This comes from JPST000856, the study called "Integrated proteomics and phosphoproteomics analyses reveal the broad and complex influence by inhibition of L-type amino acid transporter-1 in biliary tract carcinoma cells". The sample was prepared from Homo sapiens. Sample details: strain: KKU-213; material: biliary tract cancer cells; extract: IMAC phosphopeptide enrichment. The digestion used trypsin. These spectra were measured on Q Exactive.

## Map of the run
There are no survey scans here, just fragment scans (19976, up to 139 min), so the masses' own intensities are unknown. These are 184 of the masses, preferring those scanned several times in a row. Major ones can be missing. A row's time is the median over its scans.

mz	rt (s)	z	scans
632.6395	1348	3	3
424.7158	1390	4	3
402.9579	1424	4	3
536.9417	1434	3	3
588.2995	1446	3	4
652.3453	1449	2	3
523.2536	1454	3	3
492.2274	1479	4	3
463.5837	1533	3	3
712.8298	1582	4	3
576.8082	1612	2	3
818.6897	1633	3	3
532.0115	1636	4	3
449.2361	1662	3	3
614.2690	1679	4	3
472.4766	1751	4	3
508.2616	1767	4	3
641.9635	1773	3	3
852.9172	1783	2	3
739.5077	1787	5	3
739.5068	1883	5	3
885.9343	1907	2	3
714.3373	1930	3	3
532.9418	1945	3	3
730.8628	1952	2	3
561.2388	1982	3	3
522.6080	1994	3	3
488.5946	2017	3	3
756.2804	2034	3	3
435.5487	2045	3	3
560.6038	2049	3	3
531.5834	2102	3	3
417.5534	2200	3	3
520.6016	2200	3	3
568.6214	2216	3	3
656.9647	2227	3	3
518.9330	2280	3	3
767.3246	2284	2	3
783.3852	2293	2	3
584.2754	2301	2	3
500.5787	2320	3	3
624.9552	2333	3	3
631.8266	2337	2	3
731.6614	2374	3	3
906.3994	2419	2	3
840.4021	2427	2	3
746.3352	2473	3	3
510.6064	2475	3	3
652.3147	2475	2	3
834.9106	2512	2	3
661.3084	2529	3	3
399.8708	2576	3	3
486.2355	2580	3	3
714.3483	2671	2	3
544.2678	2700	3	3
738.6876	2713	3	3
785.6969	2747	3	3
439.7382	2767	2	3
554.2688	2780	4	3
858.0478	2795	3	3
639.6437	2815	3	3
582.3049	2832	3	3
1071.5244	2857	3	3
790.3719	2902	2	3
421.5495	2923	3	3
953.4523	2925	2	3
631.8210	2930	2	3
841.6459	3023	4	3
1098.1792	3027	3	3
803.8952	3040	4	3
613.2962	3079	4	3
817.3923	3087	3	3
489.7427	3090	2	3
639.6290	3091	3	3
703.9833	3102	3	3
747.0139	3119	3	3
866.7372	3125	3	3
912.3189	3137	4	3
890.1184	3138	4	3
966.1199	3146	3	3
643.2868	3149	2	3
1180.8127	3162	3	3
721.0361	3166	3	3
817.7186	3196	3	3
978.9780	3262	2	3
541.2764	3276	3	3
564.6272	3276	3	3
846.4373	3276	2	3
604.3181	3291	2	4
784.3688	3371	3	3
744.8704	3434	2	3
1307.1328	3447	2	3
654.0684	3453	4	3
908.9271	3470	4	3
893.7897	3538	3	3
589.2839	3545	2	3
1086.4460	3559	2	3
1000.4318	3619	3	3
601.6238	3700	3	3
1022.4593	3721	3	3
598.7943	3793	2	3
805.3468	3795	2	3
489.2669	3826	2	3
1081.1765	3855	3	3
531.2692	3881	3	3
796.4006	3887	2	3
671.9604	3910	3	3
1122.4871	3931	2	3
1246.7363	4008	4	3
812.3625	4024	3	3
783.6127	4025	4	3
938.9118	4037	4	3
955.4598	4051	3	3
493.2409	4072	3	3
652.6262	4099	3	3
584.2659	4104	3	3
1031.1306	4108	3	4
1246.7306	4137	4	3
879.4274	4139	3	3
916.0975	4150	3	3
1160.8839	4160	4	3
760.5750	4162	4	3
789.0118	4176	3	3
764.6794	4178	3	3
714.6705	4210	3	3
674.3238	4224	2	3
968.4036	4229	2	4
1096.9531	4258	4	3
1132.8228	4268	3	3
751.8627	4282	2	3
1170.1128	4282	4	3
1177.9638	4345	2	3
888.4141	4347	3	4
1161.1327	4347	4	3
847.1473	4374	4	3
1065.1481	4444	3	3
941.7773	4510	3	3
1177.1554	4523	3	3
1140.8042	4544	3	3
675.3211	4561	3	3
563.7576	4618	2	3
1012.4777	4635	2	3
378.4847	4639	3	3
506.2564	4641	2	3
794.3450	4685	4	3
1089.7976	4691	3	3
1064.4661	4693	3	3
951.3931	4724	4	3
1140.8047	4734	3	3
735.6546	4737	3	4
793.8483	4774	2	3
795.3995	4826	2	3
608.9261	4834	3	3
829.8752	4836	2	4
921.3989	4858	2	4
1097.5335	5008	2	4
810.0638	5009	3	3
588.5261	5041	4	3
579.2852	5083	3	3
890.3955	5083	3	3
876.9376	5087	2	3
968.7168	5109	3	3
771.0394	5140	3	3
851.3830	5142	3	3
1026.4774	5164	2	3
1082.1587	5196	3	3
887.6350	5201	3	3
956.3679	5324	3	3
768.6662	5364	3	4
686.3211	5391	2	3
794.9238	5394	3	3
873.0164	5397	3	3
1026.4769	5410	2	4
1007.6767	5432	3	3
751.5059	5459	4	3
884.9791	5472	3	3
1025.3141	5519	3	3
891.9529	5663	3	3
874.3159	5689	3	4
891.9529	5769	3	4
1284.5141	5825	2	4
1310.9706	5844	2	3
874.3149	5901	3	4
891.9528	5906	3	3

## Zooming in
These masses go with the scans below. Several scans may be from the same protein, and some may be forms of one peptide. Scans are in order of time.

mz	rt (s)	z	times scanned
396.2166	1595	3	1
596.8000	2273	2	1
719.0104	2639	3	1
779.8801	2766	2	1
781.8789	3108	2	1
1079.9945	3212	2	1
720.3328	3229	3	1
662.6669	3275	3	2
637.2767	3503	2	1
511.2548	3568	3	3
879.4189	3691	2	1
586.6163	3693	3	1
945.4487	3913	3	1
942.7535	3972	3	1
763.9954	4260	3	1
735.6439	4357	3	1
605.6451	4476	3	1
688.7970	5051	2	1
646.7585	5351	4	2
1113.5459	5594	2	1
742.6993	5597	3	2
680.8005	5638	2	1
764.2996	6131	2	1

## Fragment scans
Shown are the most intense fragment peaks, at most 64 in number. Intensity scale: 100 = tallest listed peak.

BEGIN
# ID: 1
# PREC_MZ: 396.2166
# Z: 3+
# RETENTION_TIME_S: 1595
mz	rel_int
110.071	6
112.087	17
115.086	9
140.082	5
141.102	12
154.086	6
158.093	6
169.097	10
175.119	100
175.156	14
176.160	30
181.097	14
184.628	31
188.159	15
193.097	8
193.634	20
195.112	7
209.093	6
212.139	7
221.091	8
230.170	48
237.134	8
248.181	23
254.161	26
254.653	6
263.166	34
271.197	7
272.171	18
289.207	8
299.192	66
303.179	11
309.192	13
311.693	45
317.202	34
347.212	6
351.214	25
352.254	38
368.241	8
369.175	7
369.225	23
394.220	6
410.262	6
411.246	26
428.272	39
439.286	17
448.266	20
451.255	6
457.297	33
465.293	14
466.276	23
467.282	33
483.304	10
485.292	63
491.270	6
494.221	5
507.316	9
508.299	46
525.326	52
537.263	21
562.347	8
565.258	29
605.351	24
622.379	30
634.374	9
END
Ranking:
* (+229.16)-S(+79.97)PAPRPPR: 0.99
Peak identities: 175.119 y1, 525.326 y4, 230.170 whole tag, 508.299 y4-NH3, 311.693 y5++, 263.166 y4++, 467.282 b3-H3PO4, 622.379 y5, 565.258 b3, 254.161 y2-H2O, 351.214 y3-H2O, 605.351 y5-NH3, 369.225 y3, 537.263 a3, 448.266 int(PRPP), 272.171 y2, 112.087 immonium R-NH3, 303.179 y5-NH3++, 507.316 y4-H2O, 369.175 a1, 347.212 y6++, 158.093 y1-NH3, 254.653 y4-NH3++, 494.221 b2

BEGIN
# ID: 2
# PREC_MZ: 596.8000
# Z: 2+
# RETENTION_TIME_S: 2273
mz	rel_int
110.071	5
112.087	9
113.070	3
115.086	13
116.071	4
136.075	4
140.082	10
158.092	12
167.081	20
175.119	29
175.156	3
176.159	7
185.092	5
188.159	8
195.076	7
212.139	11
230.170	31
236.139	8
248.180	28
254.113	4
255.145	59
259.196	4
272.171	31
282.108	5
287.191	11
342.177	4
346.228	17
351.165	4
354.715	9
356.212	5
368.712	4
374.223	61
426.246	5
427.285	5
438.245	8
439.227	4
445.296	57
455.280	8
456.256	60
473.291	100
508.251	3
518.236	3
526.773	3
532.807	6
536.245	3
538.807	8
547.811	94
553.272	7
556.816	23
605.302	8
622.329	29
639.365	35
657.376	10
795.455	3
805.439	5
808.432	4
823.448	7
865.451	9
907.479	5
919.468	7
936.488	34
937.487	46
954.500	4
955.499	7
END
Ranking:
* (+229.16)-GSVPS(+79.97)PSPR: 0.99
Peak identities: 473.291 b3, 547.811 precursor-H3PO4++, 374.223 b2, 456.256 y4, 255.145 y2-NH3, 445.296 a3, 639.365 b5-H3PO4, 272.171 y2, 230.170 whole tag, 175.119 y1, 622.329 y6-H3PO4, 167.081 int(PS-H2O), 346.228 a2, 158.092 y1-NH3, 287.191 b1, 112.087 immonium R-NH3, 438.245 y4-H2O, 455.280 b3-H2O, 823.448 b7-H3PO4, 356.212 b2-H2O, 185.092 int(PS), 808.432 y8-H3PO4, 342.177 y3-NH3, 259.196 a1, 439.227 y4-NH3

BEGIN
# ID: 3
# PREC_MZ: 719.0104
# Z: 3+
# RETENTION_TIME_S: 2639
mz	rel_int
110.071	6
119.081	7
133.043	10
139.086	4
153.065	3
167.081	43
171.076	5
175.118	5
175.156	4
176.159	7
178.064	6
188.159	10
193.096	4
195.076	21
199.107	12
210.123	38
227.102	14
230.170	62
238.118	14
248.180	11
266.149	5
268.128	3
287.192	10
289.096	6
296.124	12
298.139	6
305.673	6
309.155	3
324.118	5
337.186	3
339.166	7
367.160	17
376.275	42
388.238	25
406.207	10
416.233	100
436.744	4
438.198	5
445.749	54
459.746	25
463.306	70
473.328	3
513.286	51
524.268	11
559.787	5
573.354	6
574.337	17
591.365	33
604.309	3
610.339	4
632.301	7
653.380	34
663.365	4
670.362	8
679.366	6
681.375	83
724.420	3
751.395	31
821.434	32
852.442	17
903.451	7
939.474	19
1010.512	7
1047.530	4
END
Ranking:
* (+229.16)-GEPPAAS(+79.97)PEASTC(+57.02)QSK(+229.16): 0.99
Peak identities: 416.233 b2, 681.375 b5, 463.306 y2, 230.170 whole tag, 513.286 b3, 376.275 y1, 653.380 a5, 591.365 y3, 821.434 b7-H3PO4, 751.395 y4, 388.238 a2, 939.474 y6, 574.337 y3-NH3, 852.442 y5, 227.102 int(EP), 199.107 int(EP-CO), 133.043 immonium C(cam), 287.192 b1, 1010.512 y7, 298.139 int(PEA), 573.354 y3-H2O, 289.096 int(C(+57.02)Q), 266.149 int(PPA), 610.339 b4, 1047.530 b9-H3PO4, 663.365 b5-H2O, 337.186 int(PPAA)

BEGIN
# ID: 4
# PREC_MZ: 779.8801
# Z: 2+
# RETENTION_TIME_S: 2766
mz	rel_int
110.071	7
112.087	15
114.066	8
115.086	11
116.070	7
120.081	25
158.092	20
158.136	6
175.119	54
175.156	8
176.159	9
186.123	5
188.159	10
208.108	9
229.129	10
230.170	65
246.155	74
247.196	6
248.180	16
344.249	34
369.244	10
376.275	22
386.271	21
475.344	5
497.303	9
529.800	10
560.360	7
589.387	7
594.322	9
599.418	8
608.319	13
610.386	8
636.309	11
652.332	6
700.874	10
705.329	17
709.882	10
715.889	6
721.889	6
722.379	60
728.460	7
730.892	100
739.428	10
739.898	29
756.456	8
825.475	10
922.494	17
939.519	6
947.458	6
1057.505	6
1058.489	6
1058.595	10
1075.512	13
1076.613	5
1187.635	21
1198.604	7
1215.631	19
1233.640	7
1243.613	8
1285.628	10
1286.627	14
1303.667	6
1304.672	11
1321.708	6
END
Ranking:
* (+229.16)-RQLES(+79.97)GGFEAR: 0.99
Peak identities: 730.892 precursor-H3PO4++, 246.155 y2, 230.170 whole tag, 175.119 y1, 120.081 immonium F, 386.271 b1, 158.092 y1-NH3, 1215.631 b9-H3PO4, 705.329 y7-H3PO4, 112.087 immonium R-NH3, 608.319 b9-H3PO4++, 1075.512 y10-H3PO4, 636.309 y6, 229.129 y2-NH3, 825.475 b5-H3PO4, 739.428 b4-NH3, 497.303 b2-NH3, 599.418 a3, 756.456 b4, 610.386 b3-NH3, 728.460 a4, 947.458 y9-H3PO4, 939.519 b7-H3PO4

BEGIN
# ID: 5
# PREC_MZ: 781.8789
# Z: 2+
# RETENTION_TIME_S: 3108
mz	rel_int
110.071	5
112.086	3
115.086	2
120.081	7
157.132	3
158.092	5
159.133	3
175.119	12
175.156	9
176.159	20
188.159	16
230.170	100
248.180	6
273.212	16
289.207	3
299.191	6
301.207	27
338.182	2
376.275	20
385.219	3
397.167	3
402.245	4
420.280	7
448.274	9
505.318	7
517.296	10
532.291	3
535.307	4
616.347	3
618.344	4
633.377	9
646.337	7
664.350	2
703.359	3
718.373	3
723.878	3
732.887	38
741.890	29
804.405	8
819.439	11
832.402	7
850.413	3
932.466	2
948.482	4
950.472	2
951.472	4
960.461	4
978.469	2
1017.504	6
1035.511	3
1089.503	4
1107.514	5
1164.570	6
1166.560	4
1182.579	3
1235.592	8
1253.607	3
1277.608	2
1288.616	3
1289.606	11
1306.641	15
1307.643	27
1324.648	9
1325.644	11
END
Ranking:
* (+229.16)-AFS(+79.97)EGEQEK(+229.16): 0.99
Peak identities: 230.170 whole tag, 732.887 precursor-H3PO4++, 301.207 b1, 376.275 y1, 273.212 a1, 819.439 y5, 517.296 b3-H3PO4, 633.377 y3, 448.274 b2, 420.280 a2, 646.337 b4-H3PO4, 505.318 y2, 832.402 b6-H3PO4, 120.081 immonium F, 1164.570 y8-H3PO4, 1017.504 y7-H3PO4, 960.461 b7-H3PO4, 1089.503 b8-H3PO4, 948.482 y6, 703.359 b5-H3PO4, 616.347 y3-NH3

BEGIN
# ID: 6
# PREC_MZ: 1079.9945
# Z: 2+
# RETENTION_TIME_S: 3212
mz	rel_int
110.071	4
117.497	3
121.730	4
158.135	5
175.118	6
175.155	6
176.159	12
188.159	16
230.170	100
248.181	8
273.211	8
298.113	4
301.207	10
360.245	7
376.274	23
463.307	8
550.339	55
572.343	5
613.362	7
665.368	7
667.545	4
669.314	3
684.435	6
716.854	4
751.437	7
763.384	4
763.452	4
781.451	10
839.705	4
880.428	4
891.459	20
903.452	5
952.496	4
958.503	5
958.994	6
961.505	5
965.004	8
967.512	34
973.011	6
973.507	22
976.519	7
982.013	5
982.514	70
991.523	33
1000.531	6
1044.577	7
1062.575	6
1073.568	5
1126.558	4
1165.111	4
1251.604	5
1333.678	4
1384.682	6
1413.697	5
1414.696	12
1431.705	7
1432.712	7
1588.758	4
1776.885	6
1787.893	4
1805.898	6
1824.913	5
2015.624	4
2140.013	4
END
Ranking:
* (+229.16)-AS(+79.97)SRVSGS(+79.97)FPEDSSK(+229.16): 0.35
* (+229.16)-ASS(+79.97)RVSGS(+79.97)FPEDSSK(+229.16): 0.25
* (+229.16)-AS(+79.97)SRVS(+79.97)GSFPEDSSK(+229.16): 0.20
* (+229.16)-ASS(+79.97)RVS(+79.97)GSFPEDSSK(+229.16): 0.15
Peak identities under the best match: 230.170 whole tag, 550.339 y3, 376.274 y1, 891.459 y6, 301.207 b1, 273.211 a1, 463.307 y2, 613.362 b4-H3PO4, 665.368 y4, 1251.604 y10-H3PO4

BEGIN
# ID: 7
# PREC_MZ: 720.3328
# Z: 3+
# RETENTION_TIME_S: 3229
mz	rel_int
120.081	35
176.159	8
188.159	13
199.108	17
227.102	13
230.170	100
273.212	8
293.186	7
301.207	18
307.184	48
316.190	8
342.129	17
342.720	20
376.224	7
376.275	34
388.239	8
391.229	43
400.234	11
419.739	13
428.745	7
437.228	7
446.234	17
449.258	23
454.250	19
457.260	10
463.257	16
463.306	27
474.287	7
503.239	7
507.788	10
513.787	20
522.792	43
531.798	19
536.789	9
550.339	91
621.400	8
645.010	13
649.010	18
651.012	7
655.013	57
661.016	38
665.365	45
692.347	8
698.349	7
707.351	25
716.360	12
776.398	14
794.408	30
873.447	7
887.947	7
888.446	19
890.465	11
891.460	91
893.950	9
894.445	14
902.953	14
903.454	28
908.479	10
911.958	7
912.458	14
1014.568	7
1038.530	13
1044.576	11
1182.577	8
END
Ranking:
* (+229.16)-ASS(+79.97)RVSGS(+79.97)FPEDSSK(+229.16): 0.65
* (+229.16)-ASSRVS(+79.97)GS(+79.97)FPEDSSK(+229.16): 0.25
Peak identities under the best match: 230.170 whole tag, 891.460 y6, 550.339 y3, 307.184 b4-H3PO4++, 665.365 y4, 120.081 immonium F, 376.275 y1, 794.408 y5, 463.306 y2, 301.207 b1, 342.129 int(PED), 446.234 y6++, 776.398 y5-H2O, 1038.530 y7, 400.234 b6-H3PO4++, 457.260 b3-H3PO4, 273.212 a1, 388.239 b2, 873.447 y6-H2O, 428.745 b7-H3PO4++, 437.228 y6-H2O++

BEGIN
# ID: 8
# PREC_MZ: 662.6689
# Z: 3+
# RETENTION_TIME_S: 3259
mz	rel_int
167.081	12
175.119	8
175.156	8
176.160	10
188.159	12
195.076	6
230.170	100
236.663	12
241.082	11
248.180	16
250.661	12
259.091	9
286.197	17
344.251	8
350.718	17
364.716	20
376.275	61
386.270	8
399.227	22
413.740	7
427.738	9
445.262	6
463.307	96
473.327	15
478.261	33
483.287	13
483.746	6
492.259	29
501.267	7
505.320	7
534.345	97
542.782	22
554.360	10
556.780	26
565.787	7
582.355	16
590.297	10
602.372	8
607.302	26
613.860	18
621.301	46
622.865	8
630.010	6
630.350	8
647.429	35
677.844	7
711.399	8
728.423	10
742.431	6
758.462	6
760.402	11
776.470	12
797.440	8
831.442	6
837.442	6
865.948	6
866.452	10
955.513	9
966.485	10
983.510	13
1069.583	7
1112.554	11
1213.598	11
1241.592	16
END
Ranking:
* (+229.16)-RNVES(+79.97)GEEELASK(+229.16): 0.99
Peak identities: 230.170 whole tag, 534.345 y3, 463.307 y2, 376.275 y1, 621.301 b9-H3PO4++, 647.429 y4, 492.259 b7-H3PO4++, 556.780 b8-H3PO4++, 399.227 b5-H3PO4++, 364.716 b4++, 582.355 b3-NH3, 1241.592 b9-H3PO4, 483.287 b2-NH3, 983.510 b7-H3PO4, 250.661 b2++, 776.470 y5, 1112.554 b8-H3PO4, 241.082 int(EE-H2O), 728.423 b4, 427.738 b6-H3PO4++, 259.091 int(EE), 386.270 b1, 711.399 b4-NH3, 630.350 precursor-H3PO4+++ isotope, 797.440 b5-H3PO4, 677.844 b10-H3PO4++, 758.462 y5-H2O, 630.010 precursor-H3PO4+++

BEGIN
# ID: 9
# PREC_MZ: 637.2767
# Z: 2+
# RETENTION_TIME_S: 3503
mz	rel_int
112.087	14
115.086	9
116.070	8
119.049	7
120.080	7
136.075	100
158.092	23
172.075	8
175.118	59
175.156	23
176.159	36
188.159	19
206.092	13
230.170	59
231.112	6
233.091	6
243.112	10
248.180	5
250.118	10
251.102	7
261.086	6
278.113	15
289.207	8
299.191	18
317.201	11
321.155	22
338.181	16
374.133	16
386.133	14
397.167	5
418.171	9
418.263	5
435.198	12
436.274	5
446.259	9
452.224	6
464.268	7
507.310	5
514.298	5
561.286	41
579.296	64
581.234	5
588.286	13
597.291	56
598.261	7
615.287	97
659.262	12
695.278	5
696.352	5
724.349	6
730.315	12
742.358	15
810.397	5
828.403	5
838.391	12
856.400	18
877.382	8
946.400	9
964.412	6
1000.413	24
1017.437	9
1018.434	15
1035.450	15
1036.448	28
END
Ranking:
* (+229.16)-S(+79.97)FDYNYR: 0.99
Peak identities: 136.075 immonium Y, 615.287 y4, 175.118 y1, 230.170 whole tag, 561.286 b3-H3PO4, 158.092 y1-NH3, 321.155 y2-NH3, 338.181 y2, 278.113 int(YN), 112.087 immonium R-NH3, 588.286 precursor-H3PO4++, 838.391 b5-H3PO4, 730.315 y5, 435.198 y3-NH3, 659.262 b3, 250.118 int(YN-CO), 446.259 b2-H3PO4, 877.382 y6, 120.080 immonium F, 598.261 y4-NH3, 452.224 y3, 724.349 b4-H3PO4, 397.167 b1

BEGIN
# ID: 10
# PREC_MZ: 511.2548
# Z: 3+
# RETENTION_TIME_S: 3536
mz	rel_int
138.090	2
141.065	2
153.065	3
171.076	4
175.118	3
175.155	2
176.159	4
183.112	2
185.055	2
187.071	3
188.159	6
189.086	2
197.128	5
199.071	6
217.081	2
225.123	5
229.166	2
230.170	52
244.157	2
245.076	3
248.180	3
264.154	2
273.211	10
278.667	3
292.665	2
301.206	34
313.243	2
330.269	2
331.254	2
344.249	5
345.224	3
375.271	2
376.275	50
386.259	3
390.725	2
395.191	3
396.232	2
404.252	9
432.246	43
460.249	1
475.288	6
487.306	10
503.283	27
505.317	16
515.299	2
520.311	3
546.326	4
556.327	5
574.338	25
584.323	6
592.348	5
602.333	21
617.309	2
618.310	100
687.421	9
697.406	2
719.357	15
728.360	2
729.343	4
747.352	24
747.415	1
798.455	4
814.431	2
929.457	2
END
Ranking:
* (+229.16)-AMADELS(+79.97)EK(+229.16): 0.99
Peak identities: 618.310 b4, 230.170 whole tag, 376.275 y1, 432.246 b2, 301.206 b1, 503.283 b3, 574.338 y3-H3PO4, 747.352 b5, 505.317 y2, 719.357 a5, 487.306 y2-H2O, 273.211 a1, 404.252 a2, 687.421 y4-H3PO4, 475.288 a3, 729.343 b5-H2O, 187.071 int(AD), 245.076 int(DE), 929.457 b7-H3PO4, 217.081 int(DE-CO), 244.157 y2-H2O++

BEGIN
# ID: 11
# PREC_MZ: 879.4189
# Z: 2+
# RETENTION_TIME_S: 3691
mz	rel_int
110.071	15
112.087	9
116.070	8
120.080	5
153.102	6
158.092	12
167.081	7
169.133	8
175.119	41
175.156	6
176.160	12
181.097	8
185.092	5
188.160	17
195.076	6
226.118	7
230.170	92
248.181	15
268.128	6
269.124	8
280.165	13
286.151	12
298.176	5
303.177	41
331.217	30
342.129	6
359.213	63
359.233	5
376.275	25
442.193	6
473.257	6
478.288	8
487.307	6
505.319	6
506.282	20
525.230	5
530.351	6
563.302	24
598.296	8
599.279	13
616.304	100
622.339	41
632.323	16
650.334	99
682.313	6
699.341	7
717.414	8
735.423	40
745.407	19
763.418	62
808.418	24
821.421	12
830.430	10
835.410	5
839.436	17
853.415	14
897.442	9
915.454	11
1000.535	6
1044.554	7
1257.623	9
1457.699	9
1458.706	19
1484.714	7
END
Ranking:
* (+229.16)-EFGSLPTT(+79.97)PSEQR: 0.90
* (+229.16)-EFGSLPT(+79.97)TPSEQR: 0.05
Peak identities under the best match: 616.304 y5, 650.334 b4, 230.170 whole tag, 359.213 b1, 763.418 b5, 303.177 y2, 622.339 a4, 175.119 y1, 735.423 a5, 331.217 a1, 563.302 b3, 506.282 b2, 745.407 b5-H2O, 632.323 b4-H2O, 280.165 int(SLP-H2O), 599.279 y5-NH3, 286.151 y2-NH3, 158.092 y1-NH3, 830.430 precursor-H3PO4++, 112.087 immonium R-NH3, 897.442 y8-H3PO4, 598.296 y5-H2O, 478.288 a2, 699.341 y6-H3PO4, 167.081 int(PS-H2O), 1044.554 b8-H3PO4, 442.193 int(PSEQ), 120.080 immonium F, 185.092 int(PS), 298.176 int(SLP)

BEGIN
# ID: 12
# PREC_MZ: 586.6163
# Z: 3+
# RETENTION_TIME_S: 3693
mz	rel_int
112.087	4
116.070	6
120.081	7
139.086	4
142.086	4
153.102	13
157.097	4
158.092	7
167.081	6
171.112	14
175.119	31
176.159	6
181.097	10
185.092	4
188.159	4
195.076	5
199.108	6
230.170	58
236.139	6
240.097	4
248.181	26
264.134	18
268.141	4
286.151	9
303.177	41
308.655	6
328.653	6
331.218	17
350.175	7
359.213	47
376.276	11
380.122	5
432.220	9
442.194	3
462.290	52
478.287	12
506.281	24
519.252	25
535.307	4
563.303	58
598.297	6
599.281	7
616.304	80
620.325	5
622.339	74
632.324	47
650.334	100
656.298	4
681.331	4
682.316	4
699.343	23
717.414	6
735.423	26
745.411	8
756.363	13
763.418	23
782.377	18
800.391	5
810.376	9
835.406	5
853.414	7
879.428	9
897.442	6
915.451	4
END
Same neutral mass as scan 11, at another charge and at about the same time. Shared peaks include that scan's b1, b2, b3, b4, b5, y1, y2 and y5.
Ranking:
* (+229.16)-EFGSLPTT(+79.97)PSEQR: 0.98
Peak identities: 650.334 b4, 616.304 y5, 622.339 a4, 563.303 b3, 230.170 whole tag, 632.324 b4-H2O, 359.213 b1, 303.177 y2, 175.119 y1, 735.423 a5, 519.252 y4, 506.281 b2, 699.343 y6-H3PO4, 763.418 b5, 331.218 a1, 171.112 int(PT-CO), 478.287 a2, 181.097 int(PT-H2O), 286.151 y2-NH3, 432.220 y3, 745.411 b5-H2O, 120.081 immonium F, 599.281 y5-NH3, 158.092 y1-NH3, 350.175 y6-H3PO4++, 167.081 int(PS-H2O), 308.655 y5++, 598.297 y5-H2O, 897.442 y8-H3PO4, 199.108 int(PT), 800.391 y7-H3PO4, 380.122 int(PTT(+79.97)), 185.092 int(PS), 112.087 immonium R-NH3, 535.307 a3, 157.097 int(PS-CO), 442.194 int(PSEQ)

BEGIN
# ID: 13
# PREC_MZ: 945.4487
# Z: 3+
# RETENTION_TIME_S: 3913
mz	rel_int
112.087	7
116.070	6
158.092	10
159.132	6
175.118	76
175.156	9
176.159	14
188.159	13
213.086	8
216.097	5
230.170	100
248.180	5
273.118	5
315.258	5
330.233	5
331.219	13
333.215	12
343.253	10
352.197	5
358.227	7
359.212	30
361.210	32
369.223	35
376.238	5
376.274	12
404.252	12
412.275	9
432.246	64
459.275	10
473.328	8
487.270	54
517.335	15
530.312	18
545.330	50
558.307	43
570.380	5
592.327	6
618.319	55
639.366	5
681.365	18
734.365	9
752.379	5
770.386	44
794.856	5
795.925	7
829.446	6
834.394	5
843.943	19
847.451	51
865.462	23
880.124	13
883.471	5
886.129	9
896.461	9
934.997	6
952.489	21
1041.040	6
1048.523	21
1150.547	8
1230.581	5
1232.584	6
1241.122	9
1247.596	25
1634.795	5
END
Ranking:
* (+229.16)-EQAPDIS(+79.97)PK(+229.16)S(+79.97)DTLTDSQIDR: 0.98
Peak identities: 230.170 whole tag, 175.118 y1, 618.319 y5, 487.270 b2, 770.386 b5, 558.307 b3, 359.212 b1, 865.462 b6-H2O, 952.489 b7-H3PO4, 1048.523 y9, 843.943 y13-H3PO4++, 530.312 a3, 331.219 a1, 459.275 a2, 158.092 y1-NH3, 213.086 int(PD), 112.087 immonium R-NH3, 834.394 y7, 752.379 b5-H2O, 273.118 y2-NH3, 216.097 int(SQ), 883.471 b6

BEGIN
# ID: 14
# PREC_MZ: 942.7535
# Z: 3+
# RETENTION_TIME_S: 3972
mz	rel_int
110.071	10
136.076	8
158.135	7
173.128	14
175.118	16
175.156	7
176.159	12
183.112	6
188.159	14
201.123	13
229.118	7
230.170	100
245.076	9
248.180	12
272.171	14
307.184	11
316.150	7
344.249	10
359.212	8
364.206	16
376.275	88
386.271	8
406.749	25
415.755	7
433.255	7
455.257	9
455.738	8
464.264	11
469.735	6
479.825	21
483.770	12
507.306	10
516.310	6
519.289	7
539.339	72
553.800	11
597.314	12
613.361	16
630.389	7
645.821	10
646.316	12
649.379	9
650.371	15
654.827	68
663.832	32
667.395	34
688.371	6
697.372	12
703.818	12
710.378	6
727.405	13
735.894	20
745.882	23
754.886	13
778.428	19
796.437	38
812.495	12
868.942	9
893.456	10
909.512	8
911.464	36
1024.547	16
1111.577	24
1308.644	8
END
Ranking:
* (+229.16)-RTGS(+79.97)NISGAS(+79.97)S(+79.97)DISLDEQYK(+229.16): 0.60
* (+229.16)-RT(+79.97)GSNISGAS(+79.97)S(+79.97)DISLDEQYK(+229.16): 0.20
* (+229.16)-RTGS(+79.97)NIS(+79.97)GASS(+79.97)DISLDEQYK(+229.16): 0.05
* (+229.16)-RTGS(+79.97)NIS(+79.97)GAS(+79.97)SDISLDEQYK(+229.16): 0.05
Peak identities under the best match: 230.170 whole tag, 376.275 y1, 539.339 y2, 796.437 y4, 911.464 y5, 667.395 y3, 1111.577 y7, 778.428 y4-H2O, 613.361 b4-H3PO4, 364.206 b5-H3PO4++, 1024.547 y6, 650.371 y3-NH3, 727.405 b5-H3PO4, 464.264 b7-H3PO4++, 307.184 b4-H3PO4++, 893.456 y5-H2O, 136.076 immonium Y, 386.271 b1, 316.150 int(DIS), 469.735 b6++

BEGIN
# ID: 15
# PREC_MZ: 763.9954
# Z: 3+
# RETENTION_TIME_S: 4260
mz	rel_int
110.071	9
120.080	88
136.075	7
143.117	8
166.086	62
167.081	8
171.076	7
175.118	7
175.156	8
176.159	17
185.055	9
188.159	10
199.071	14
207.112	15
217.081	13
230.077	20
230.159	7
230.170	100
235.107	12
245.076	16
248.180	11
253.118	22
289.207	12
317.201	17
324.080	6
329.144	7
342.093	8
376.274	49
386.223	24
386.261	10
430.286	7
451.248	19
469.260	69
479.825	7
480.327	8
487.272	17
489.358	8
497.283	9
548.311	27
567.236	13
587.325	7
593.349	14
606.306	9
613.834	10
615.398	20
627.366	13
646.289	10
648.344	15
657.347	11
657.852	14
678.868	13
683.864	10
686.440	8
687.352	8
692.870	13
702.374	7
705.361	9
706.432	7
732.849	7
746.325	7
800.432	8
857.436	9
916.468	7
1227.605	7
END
Ranking: no reliable match

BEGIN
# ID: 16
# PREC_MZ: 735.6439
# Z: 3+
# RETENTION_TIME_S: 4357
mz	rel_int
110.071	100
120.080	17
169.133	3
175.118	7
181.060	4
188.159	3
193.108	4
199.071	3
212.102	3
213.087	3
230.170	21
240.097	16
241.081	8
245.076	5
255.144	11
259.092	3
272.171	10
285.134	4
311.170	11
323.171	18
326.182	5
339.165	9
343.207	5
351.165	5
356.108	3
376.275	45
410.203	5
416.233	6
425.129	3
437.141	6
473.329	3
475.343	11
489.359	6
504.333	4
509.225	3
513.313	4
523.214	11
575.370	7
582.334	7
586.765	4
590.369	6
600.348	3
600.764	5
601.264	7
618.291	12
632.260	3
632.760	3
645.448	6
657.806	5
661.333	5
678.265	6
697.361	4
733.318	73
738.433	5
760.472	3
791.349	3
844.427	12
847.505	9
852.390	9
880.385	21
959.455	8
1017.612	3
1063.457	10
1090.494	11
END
Ranking:
* (+229.16)-GESDDFHMDFDS(+79.97)AVAPR: 0.99
Peak identities: 110.071 immonium H, 733.318 b5, 230.170 whole tag, 880.385 b6, 120.080 immonium F, 844.427 y8-H3PO4, 618.291 b4, 255.144 y2-NH3, 1090.494 y10-H3PO4, 272.171 y2, 852.390 a6, 959.455 y9-H3PO4, 175.118 y1, 582.334 y6-H3PO4, 416.233 b2, 343.207 y3, 326.182 y3-NH3, 285.134 int(FH), 697.361 y7-H3PO4, 513.313 y5, 632.760 b9++ isotope, 509.225 b7++, 632.260 b9++

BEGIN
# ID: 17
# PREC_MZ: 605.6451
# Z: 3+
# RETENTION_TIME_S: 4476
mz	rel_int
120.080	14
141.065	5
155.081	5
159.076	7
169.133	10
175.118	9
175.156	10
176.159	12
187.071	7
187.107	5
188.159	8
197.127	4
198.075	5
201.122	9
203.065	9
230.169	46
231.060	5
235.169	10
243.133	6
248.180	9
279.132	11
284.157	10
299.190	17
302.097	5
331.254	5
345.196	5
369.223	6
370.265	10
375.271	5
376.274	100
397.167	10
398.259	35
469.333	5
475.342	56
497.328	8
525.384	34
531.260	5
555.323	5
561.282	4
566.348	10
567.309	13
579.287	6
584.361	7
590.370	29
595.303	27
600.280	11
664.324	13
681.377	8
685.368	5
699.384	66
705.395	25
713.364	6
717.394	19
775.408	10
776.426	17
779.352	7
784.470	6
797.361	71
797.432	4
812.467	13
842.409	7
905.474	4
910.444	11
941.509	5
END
Ranking:
* (+229.16)-S(+79.97)VVSDLEADDVK(+229.16): 0.99
Peak identities: 376.274 y1, 797.361 b5, 699.384 b5-H3PO4, 475.342 y2, 230.169 whole tag, 398.259 b2-H3PO4, 590.370 y3, 595.303 b3, 705.395 y4, 776.426 y5, 812.467 b6-H3PO4, 664.324 b4-H2O, 910.444 b6, 397.167 b1, 203.065 int(SD), 497.328 b3-H3PO4, 187.071 int(AD), 779.352 b5-H2O, 584.361 b4-H3PO4, 159.076 int(AD-CO), 243.133 int(LE), 302.097 int(ADD), 187.107 int(VS), 941.509 b7-H3PO4, 231.060 int(DD), 905.474 y6

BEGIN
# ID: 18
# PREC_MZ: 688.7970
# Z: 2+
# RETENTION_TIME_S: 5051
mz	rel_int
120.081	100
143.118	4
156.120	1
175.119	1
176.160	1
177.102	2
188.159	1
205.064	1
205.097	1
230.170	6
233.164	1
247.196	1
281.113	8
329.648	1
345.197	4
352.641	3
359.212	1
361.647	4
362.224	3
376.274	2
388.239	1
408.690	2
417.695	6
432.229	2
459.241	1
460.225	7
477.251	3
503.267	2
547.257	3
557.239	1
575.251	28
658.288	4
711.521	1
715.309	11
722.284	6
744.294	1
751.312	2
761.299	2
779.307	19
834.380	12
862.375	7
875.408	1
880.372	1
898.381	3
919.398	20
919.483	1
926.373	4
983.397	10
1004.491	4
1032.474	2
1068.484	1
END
Ranking:
* (+229.16)-DDDM(+15.99)GFGLFD: 0.99
Peak identities: 120.081 immonium F, 575.251 b3, 919.398 b7-CH4SO, 779.307 b5, 715.309 b5-CH4SO, 983.397 b7, 281.113 y2, 460.225 b2, 862.375 b6-CH4SO, 230.170 whole tag, 722.284 b4, 926.373 b6, 658.288 b4-CH4SO, 345.197 b1, 898.381 a6, 547.257 a3, 177.102 int(GF-CO), 761.299 b5-H2O, 751.312 a5, 432.229 a2, 557.239 b3-H2O, 205.064 int(M(+15.99)G), 205.097 int(GF)

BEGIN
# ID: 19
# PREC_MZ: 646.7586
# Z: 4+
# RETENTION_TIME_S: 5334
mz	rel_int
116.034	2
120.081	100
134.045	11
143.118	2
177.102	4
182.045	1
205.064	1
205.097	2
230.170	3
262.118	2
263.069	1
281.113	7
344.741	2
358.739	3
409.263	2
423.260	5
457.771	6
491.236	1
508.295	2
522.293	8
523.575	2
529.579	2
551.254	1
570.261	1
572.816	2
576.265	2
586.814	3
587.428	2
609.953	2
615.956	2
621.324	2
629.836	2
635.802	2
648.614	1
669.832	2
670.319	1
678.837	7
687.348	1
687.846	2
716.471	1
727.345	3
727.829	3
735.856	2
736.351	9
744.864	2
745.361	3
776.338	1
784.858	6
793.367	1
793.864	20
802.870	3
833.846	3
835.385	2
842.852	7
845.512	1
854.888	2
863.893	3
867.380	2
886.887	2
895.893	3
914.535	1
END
Ranking:
* (+229.16)-K(+229.16)EES(+79.97)EES(+79.97)DDDM(+15.99)GFGLFD: 0.99
Peak identities: 120.081 immonium F, 134.045 y1, 522.293 b5-H3PO4++, 281.113 y2, 842.852 b10-H3PO4++, 457.771 b4-H3PO4++, 423.260 b3++, 177.102 int(GF-CO), 358.739 b2++, 230.170 whole tag, 586.814 b6-H3PO4++, 727.829 b8-H3PO4++, 116.034 y1-H2O, 205.097 int(GF), 635.802 b6++, 587.428 b1, 262.118 int(GFG), 845.512 b3, 205.064 int(M(+15.99)G), 914.535 b4-H3PO4, 716.471 b2, 263.069 int(DM(+15.99))

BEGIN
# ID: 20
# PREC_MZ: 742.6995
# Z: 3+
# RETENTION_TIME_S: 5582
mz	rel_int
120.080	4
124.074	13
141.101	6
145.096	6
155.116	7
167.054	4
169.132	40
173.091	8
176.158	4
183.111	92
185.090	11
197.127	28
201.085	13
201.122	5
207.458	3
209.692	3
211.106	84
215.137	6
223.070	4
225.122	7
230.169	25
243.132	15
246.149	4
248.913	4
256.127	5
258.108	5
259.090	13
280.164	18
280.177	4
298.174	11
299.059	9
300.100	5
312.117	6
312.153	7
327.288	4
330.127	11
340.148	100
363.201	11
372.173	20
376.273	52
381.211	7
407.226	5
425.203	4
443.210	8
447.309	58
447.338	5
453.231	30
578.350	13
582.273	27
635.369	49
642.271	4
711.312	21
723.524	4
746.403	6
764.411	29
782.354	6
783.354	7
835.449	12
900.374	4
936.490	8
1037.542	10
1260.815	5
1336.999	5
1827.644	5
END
Ranking:
* (+42.01)-S(+79.97)VELEEALPVTTAEGMAK(+229.16): 0.99
Peak identities: 340.148 b3-H3PO4, 183.111 int(VT-H2O), 211.106 b2-H3PO4, 447.309 y2, 376.273 y1, 635.369 y4, 169.132 int(PV-CO), 453.231 b4-H3PO4, 764.411 y5, 197.127 int(PV), 582.273 b5-H3PO4, 230.169 whole tag, 711.312 b6-H3PO4, 372.173 int(ELE), 280.164 int(PVT-H2O), 243.132 int(EL), 578.350 y3, 201.085 int(EA), 259.090 int(EE), 835.449 y6, 330.127 int(EEA), 298.174 int(PVT), 1037.542 y8, 936.490 y7, 443.210 int(LEEA), 173.091 int(TA), 225.122 int(EL-H2O), 145.096 int(TA-CO), 312.117 int(EEA-H2O), 782.354 b7-H3PO4, 215.137 int(EL-CO), 746.403 y5-H2O, 258.108 int(AEG), 201.122 int(VT)

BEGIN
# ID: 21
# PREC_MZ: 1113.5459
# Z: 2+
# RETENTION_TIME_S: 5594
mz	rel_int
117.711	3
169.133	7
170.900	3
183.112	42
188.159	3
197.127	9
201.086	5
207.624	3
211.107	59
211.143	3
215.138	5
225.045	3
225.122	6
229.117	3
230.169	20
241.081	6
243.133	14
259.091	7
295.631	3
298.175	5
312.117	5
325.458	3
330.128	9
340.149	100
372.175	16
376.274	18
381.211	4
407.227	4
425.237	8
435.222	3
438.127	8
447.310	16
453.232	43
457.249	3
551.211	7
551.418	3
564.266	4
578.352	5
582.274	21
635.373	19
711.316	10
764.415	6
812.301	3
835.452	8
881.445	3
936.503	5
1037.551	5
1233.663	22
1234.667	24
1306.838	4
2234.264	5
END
The same neutral mass as scan 20, in a different charge state and at about the same time. Recurring here: that scan's y1, y2, y3, y4, y5, y6, y7 and y8.
Ranking:
* (+42.01)-S(+79.97)VELEEALPVTTAEGMAK(+229.16): 0.99
Peak identities: 340.149 b3-H3PO4, 211.107 b2-H3PO4, 453.232 b4-H3PO4, 1234.667 y10 isotope, 1233.663 y10, 582.274 b5-H3PO4, 230.169 whole tag, 635.373 y4, 376.274 y1, 447.310 y2, 372.175 int(ELE), 243.133 int(EL), 711.316 b6-H3PO4, 330.128 int(EEA), 197.127 int(PV), 835.452 y6, 438.127 b3, 259.091 int(EE), 169.133 int(PV-CO), 551.211 b4, 764.415 y5, 241.081 int(EE-H2O), 225.122 int(EL-H2O), 312.117 int(EEA-H2O), 215.138 int(EL-CO), 201.086 int(EA), 1037.551 y8, 936.503 y7, 578.352 y3, 298.175 int(PVT), 229.117 int(VE), 211.143 int(LP)

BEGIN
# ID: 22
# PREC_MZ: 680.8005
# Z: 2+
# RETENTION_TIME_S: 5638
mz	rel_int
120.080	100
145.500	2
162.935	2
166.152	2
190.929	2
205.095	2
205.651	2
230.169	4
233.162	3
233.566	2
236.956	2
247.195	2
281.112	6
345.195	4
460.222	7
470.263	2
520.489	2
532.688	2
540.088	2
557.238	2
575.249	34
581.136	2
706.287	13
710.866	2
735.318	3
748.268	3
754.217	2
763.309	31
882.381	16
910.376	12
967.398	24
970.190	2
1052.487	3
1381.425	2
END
Compared with scan 18, this peptide measures about 15.99 Da lighter. Shared peaks include scan 18's b1, b2, b3 and y2. Shifted by that mass: that scan's b4 to 706.287, b5 to 763.309, b6 to 910.376, b7 to 967.398.
Ranking:
* (+229.16)-DDDMGFGLFD: 0.99
Peak identities: 120.080 immonium F, 575.249 b3, 763.309 b5, 967.398 b7, 882.381 a6, 706.287 b4, 910.376 b6, 460.222 b2, 281.112 y2, 230.169 whole tag, 345.195 b1, 735.318 a5, 557.238 b3-H2O, 205.095 int(GF)

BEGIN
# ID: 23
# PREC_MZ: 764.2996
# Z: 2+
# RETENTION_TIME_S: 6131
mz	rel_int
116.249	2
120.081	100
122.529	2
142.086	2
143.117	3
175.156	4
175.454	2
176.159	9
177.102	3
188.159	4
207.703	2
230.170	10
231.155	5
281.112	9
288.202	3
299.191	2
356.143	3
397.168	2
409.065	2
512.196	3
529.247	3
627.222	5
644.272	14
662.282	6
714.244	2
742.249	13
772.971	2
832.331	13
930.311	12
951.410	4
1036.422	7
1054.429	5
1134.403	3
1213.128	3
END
Compared with scan 22, this peptide measures about 167.00 Da heavier. The peaks in common include scan 22's y2. Moved by the same mass: that scan's b1 to 512.196 (b2 here), b2 to 627.222 (b3 here), b3 to 742.249 (b4 here), b5 to 930.311 (b6 here), b7 to 1134.403 (b8 here).
Ranking:
* (+229.16)-S(+79.97)DDDMGFGLFD: 0.99
Peak identities: 120.081 immonium F, 644.272 b4-H3PO4, 742.249 b4, 832.331 b6-H3PO4, 930.311 b6, 230.170 whole tag, 281.112 y2, 1036.422 b8-H3PO4, 627.222 b3, 1134.403 b8, 512.196 b2, 529.247 b3-H3PO4, 397.168 b1

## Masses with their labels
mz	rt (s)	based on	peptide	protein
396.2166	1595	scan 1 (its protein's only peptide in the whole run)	(+229.16)-S(+79.97)PAPRPPR	MMP14 (rests on one peptide)
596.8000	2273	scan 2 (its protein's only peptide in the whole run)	(+229.16)-GSVPS(+79.97)PSPR	MED26 (rests on one peptide)
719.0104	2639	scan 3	(+229.16)-GEPPAAS(+79.97)PEASTC(+57.02)QSK(+229.16)	SETX
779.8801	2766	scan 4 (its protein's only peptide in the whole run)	(+229.16)-RQLES(+79.97)GGFEAR	EXOC8 (rests on one peptide)
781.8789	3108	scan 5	(+229.16)-AFS(+79.97)EGEQEK(+229.16)	SETX
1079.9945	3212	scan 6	(+229.16)-AS(+79.97)SRVSGS(+79.97)FPEDSSK(+229.16) (site uncertain)	STX7
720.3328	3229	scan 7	(+229.16)-ASS(+79.97)RVSGS(+79.97)FPEDSSK(+229.16) (site uncertain)	STX7
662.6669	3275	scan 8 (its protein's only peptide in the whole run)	(+229.16)-RNVES(+79.97)GEEELASK(+229.16)	PGAM5 (rests on one peptide)
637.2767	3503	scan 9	(+229.16)-S(+79.97)FDYNYR	SRSF10
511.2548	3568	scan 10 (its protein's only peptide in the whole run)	(+229.16)-AMADELS(+79.97)EK(+229.16)	CAV1 (rests on one peptide)
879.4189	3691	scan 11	(+229.16)-EFGSLPTT(+79.97)PSEQR (site uncertain)	STX7
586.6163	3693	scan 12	(+229.16)-EFGSLPTT(+79.97)PSEQR	STX7
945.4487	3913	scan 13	(+229.16)-EQAPDIS(+79.97)PK(+229.16)S(+79.97)DTLTDSQIDR	SETX
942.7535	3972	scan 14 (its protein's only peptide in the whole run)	(+229.16)-RTGS(+79.97)NISGAS(+79.97)S(+79.97)DISLDEQYK(+229.16) (site uncertain)	OSBP (rests on one peptide)
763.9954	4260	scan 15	unlabelled	-
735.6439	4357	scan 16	(+229.16)-GESDDFHMDFDS(+79.97)AVAPR	TOP2A
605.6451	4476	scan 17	(+229.16)-S(+79.97)VVSDLEADDVK(+229.16)	TOP2A
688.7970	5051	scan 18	(+229.16)-DDDM(+15.99)GFGLFD	RPLP2 (or a close relative)
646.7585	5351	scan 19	(+229.16)-K(+229.16)EES(+79.97)EES(+79.97)DDDM(+15.99)GFGLFD	RPLP2 (or a close relative)
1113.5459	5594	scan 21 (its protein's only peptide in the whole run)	(+42.01)-S(+79.97)VELEEALPVTTAEGMAK(+229.16)	H1-10 (rests on one peptide)
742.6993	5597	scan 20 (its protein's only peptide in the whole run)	(+42.01)-S(+79.97)VELEEALPVTTAEGMAK(+229.16)	H1-10 (rests on one peptide)
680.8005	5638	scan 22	(+229.16)-DDDMGFGLFD	RPLP2 (or a close relative)
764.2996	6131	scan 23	(+229.16)-S(+79.97)DDDMGFGLFD	RPLP2 (or a close relative)

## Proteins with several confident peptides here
- Scans 3, 5 and 13: 3 peptides of Probable helicase senataxin (SETX, Q7Z333). These scans cover residues 941-960, 2606-2621 and 2637-2645 of its 2677 residues.
- Scans 6, 7, 11 and 12: 2 peptides of Syntaxin-7 (STX7, O15400). These scans cover residues 72-84 and 124-138 of its 261 residues.
- Scans 16 and 17: 2 peptides of DNA topoisomerase 2-alpha (TOP2A, P11388). These scans cover residues 1374-1385 and 1493-1509 of its 1531 residues.
- Scans 18, 19, 22 and 23: 3 peptides of Large ribosomal subunit protein P2 (RPLP2, P05387). These scans cover residues 99-115 of its 115 residues. Each could also come from a close relative.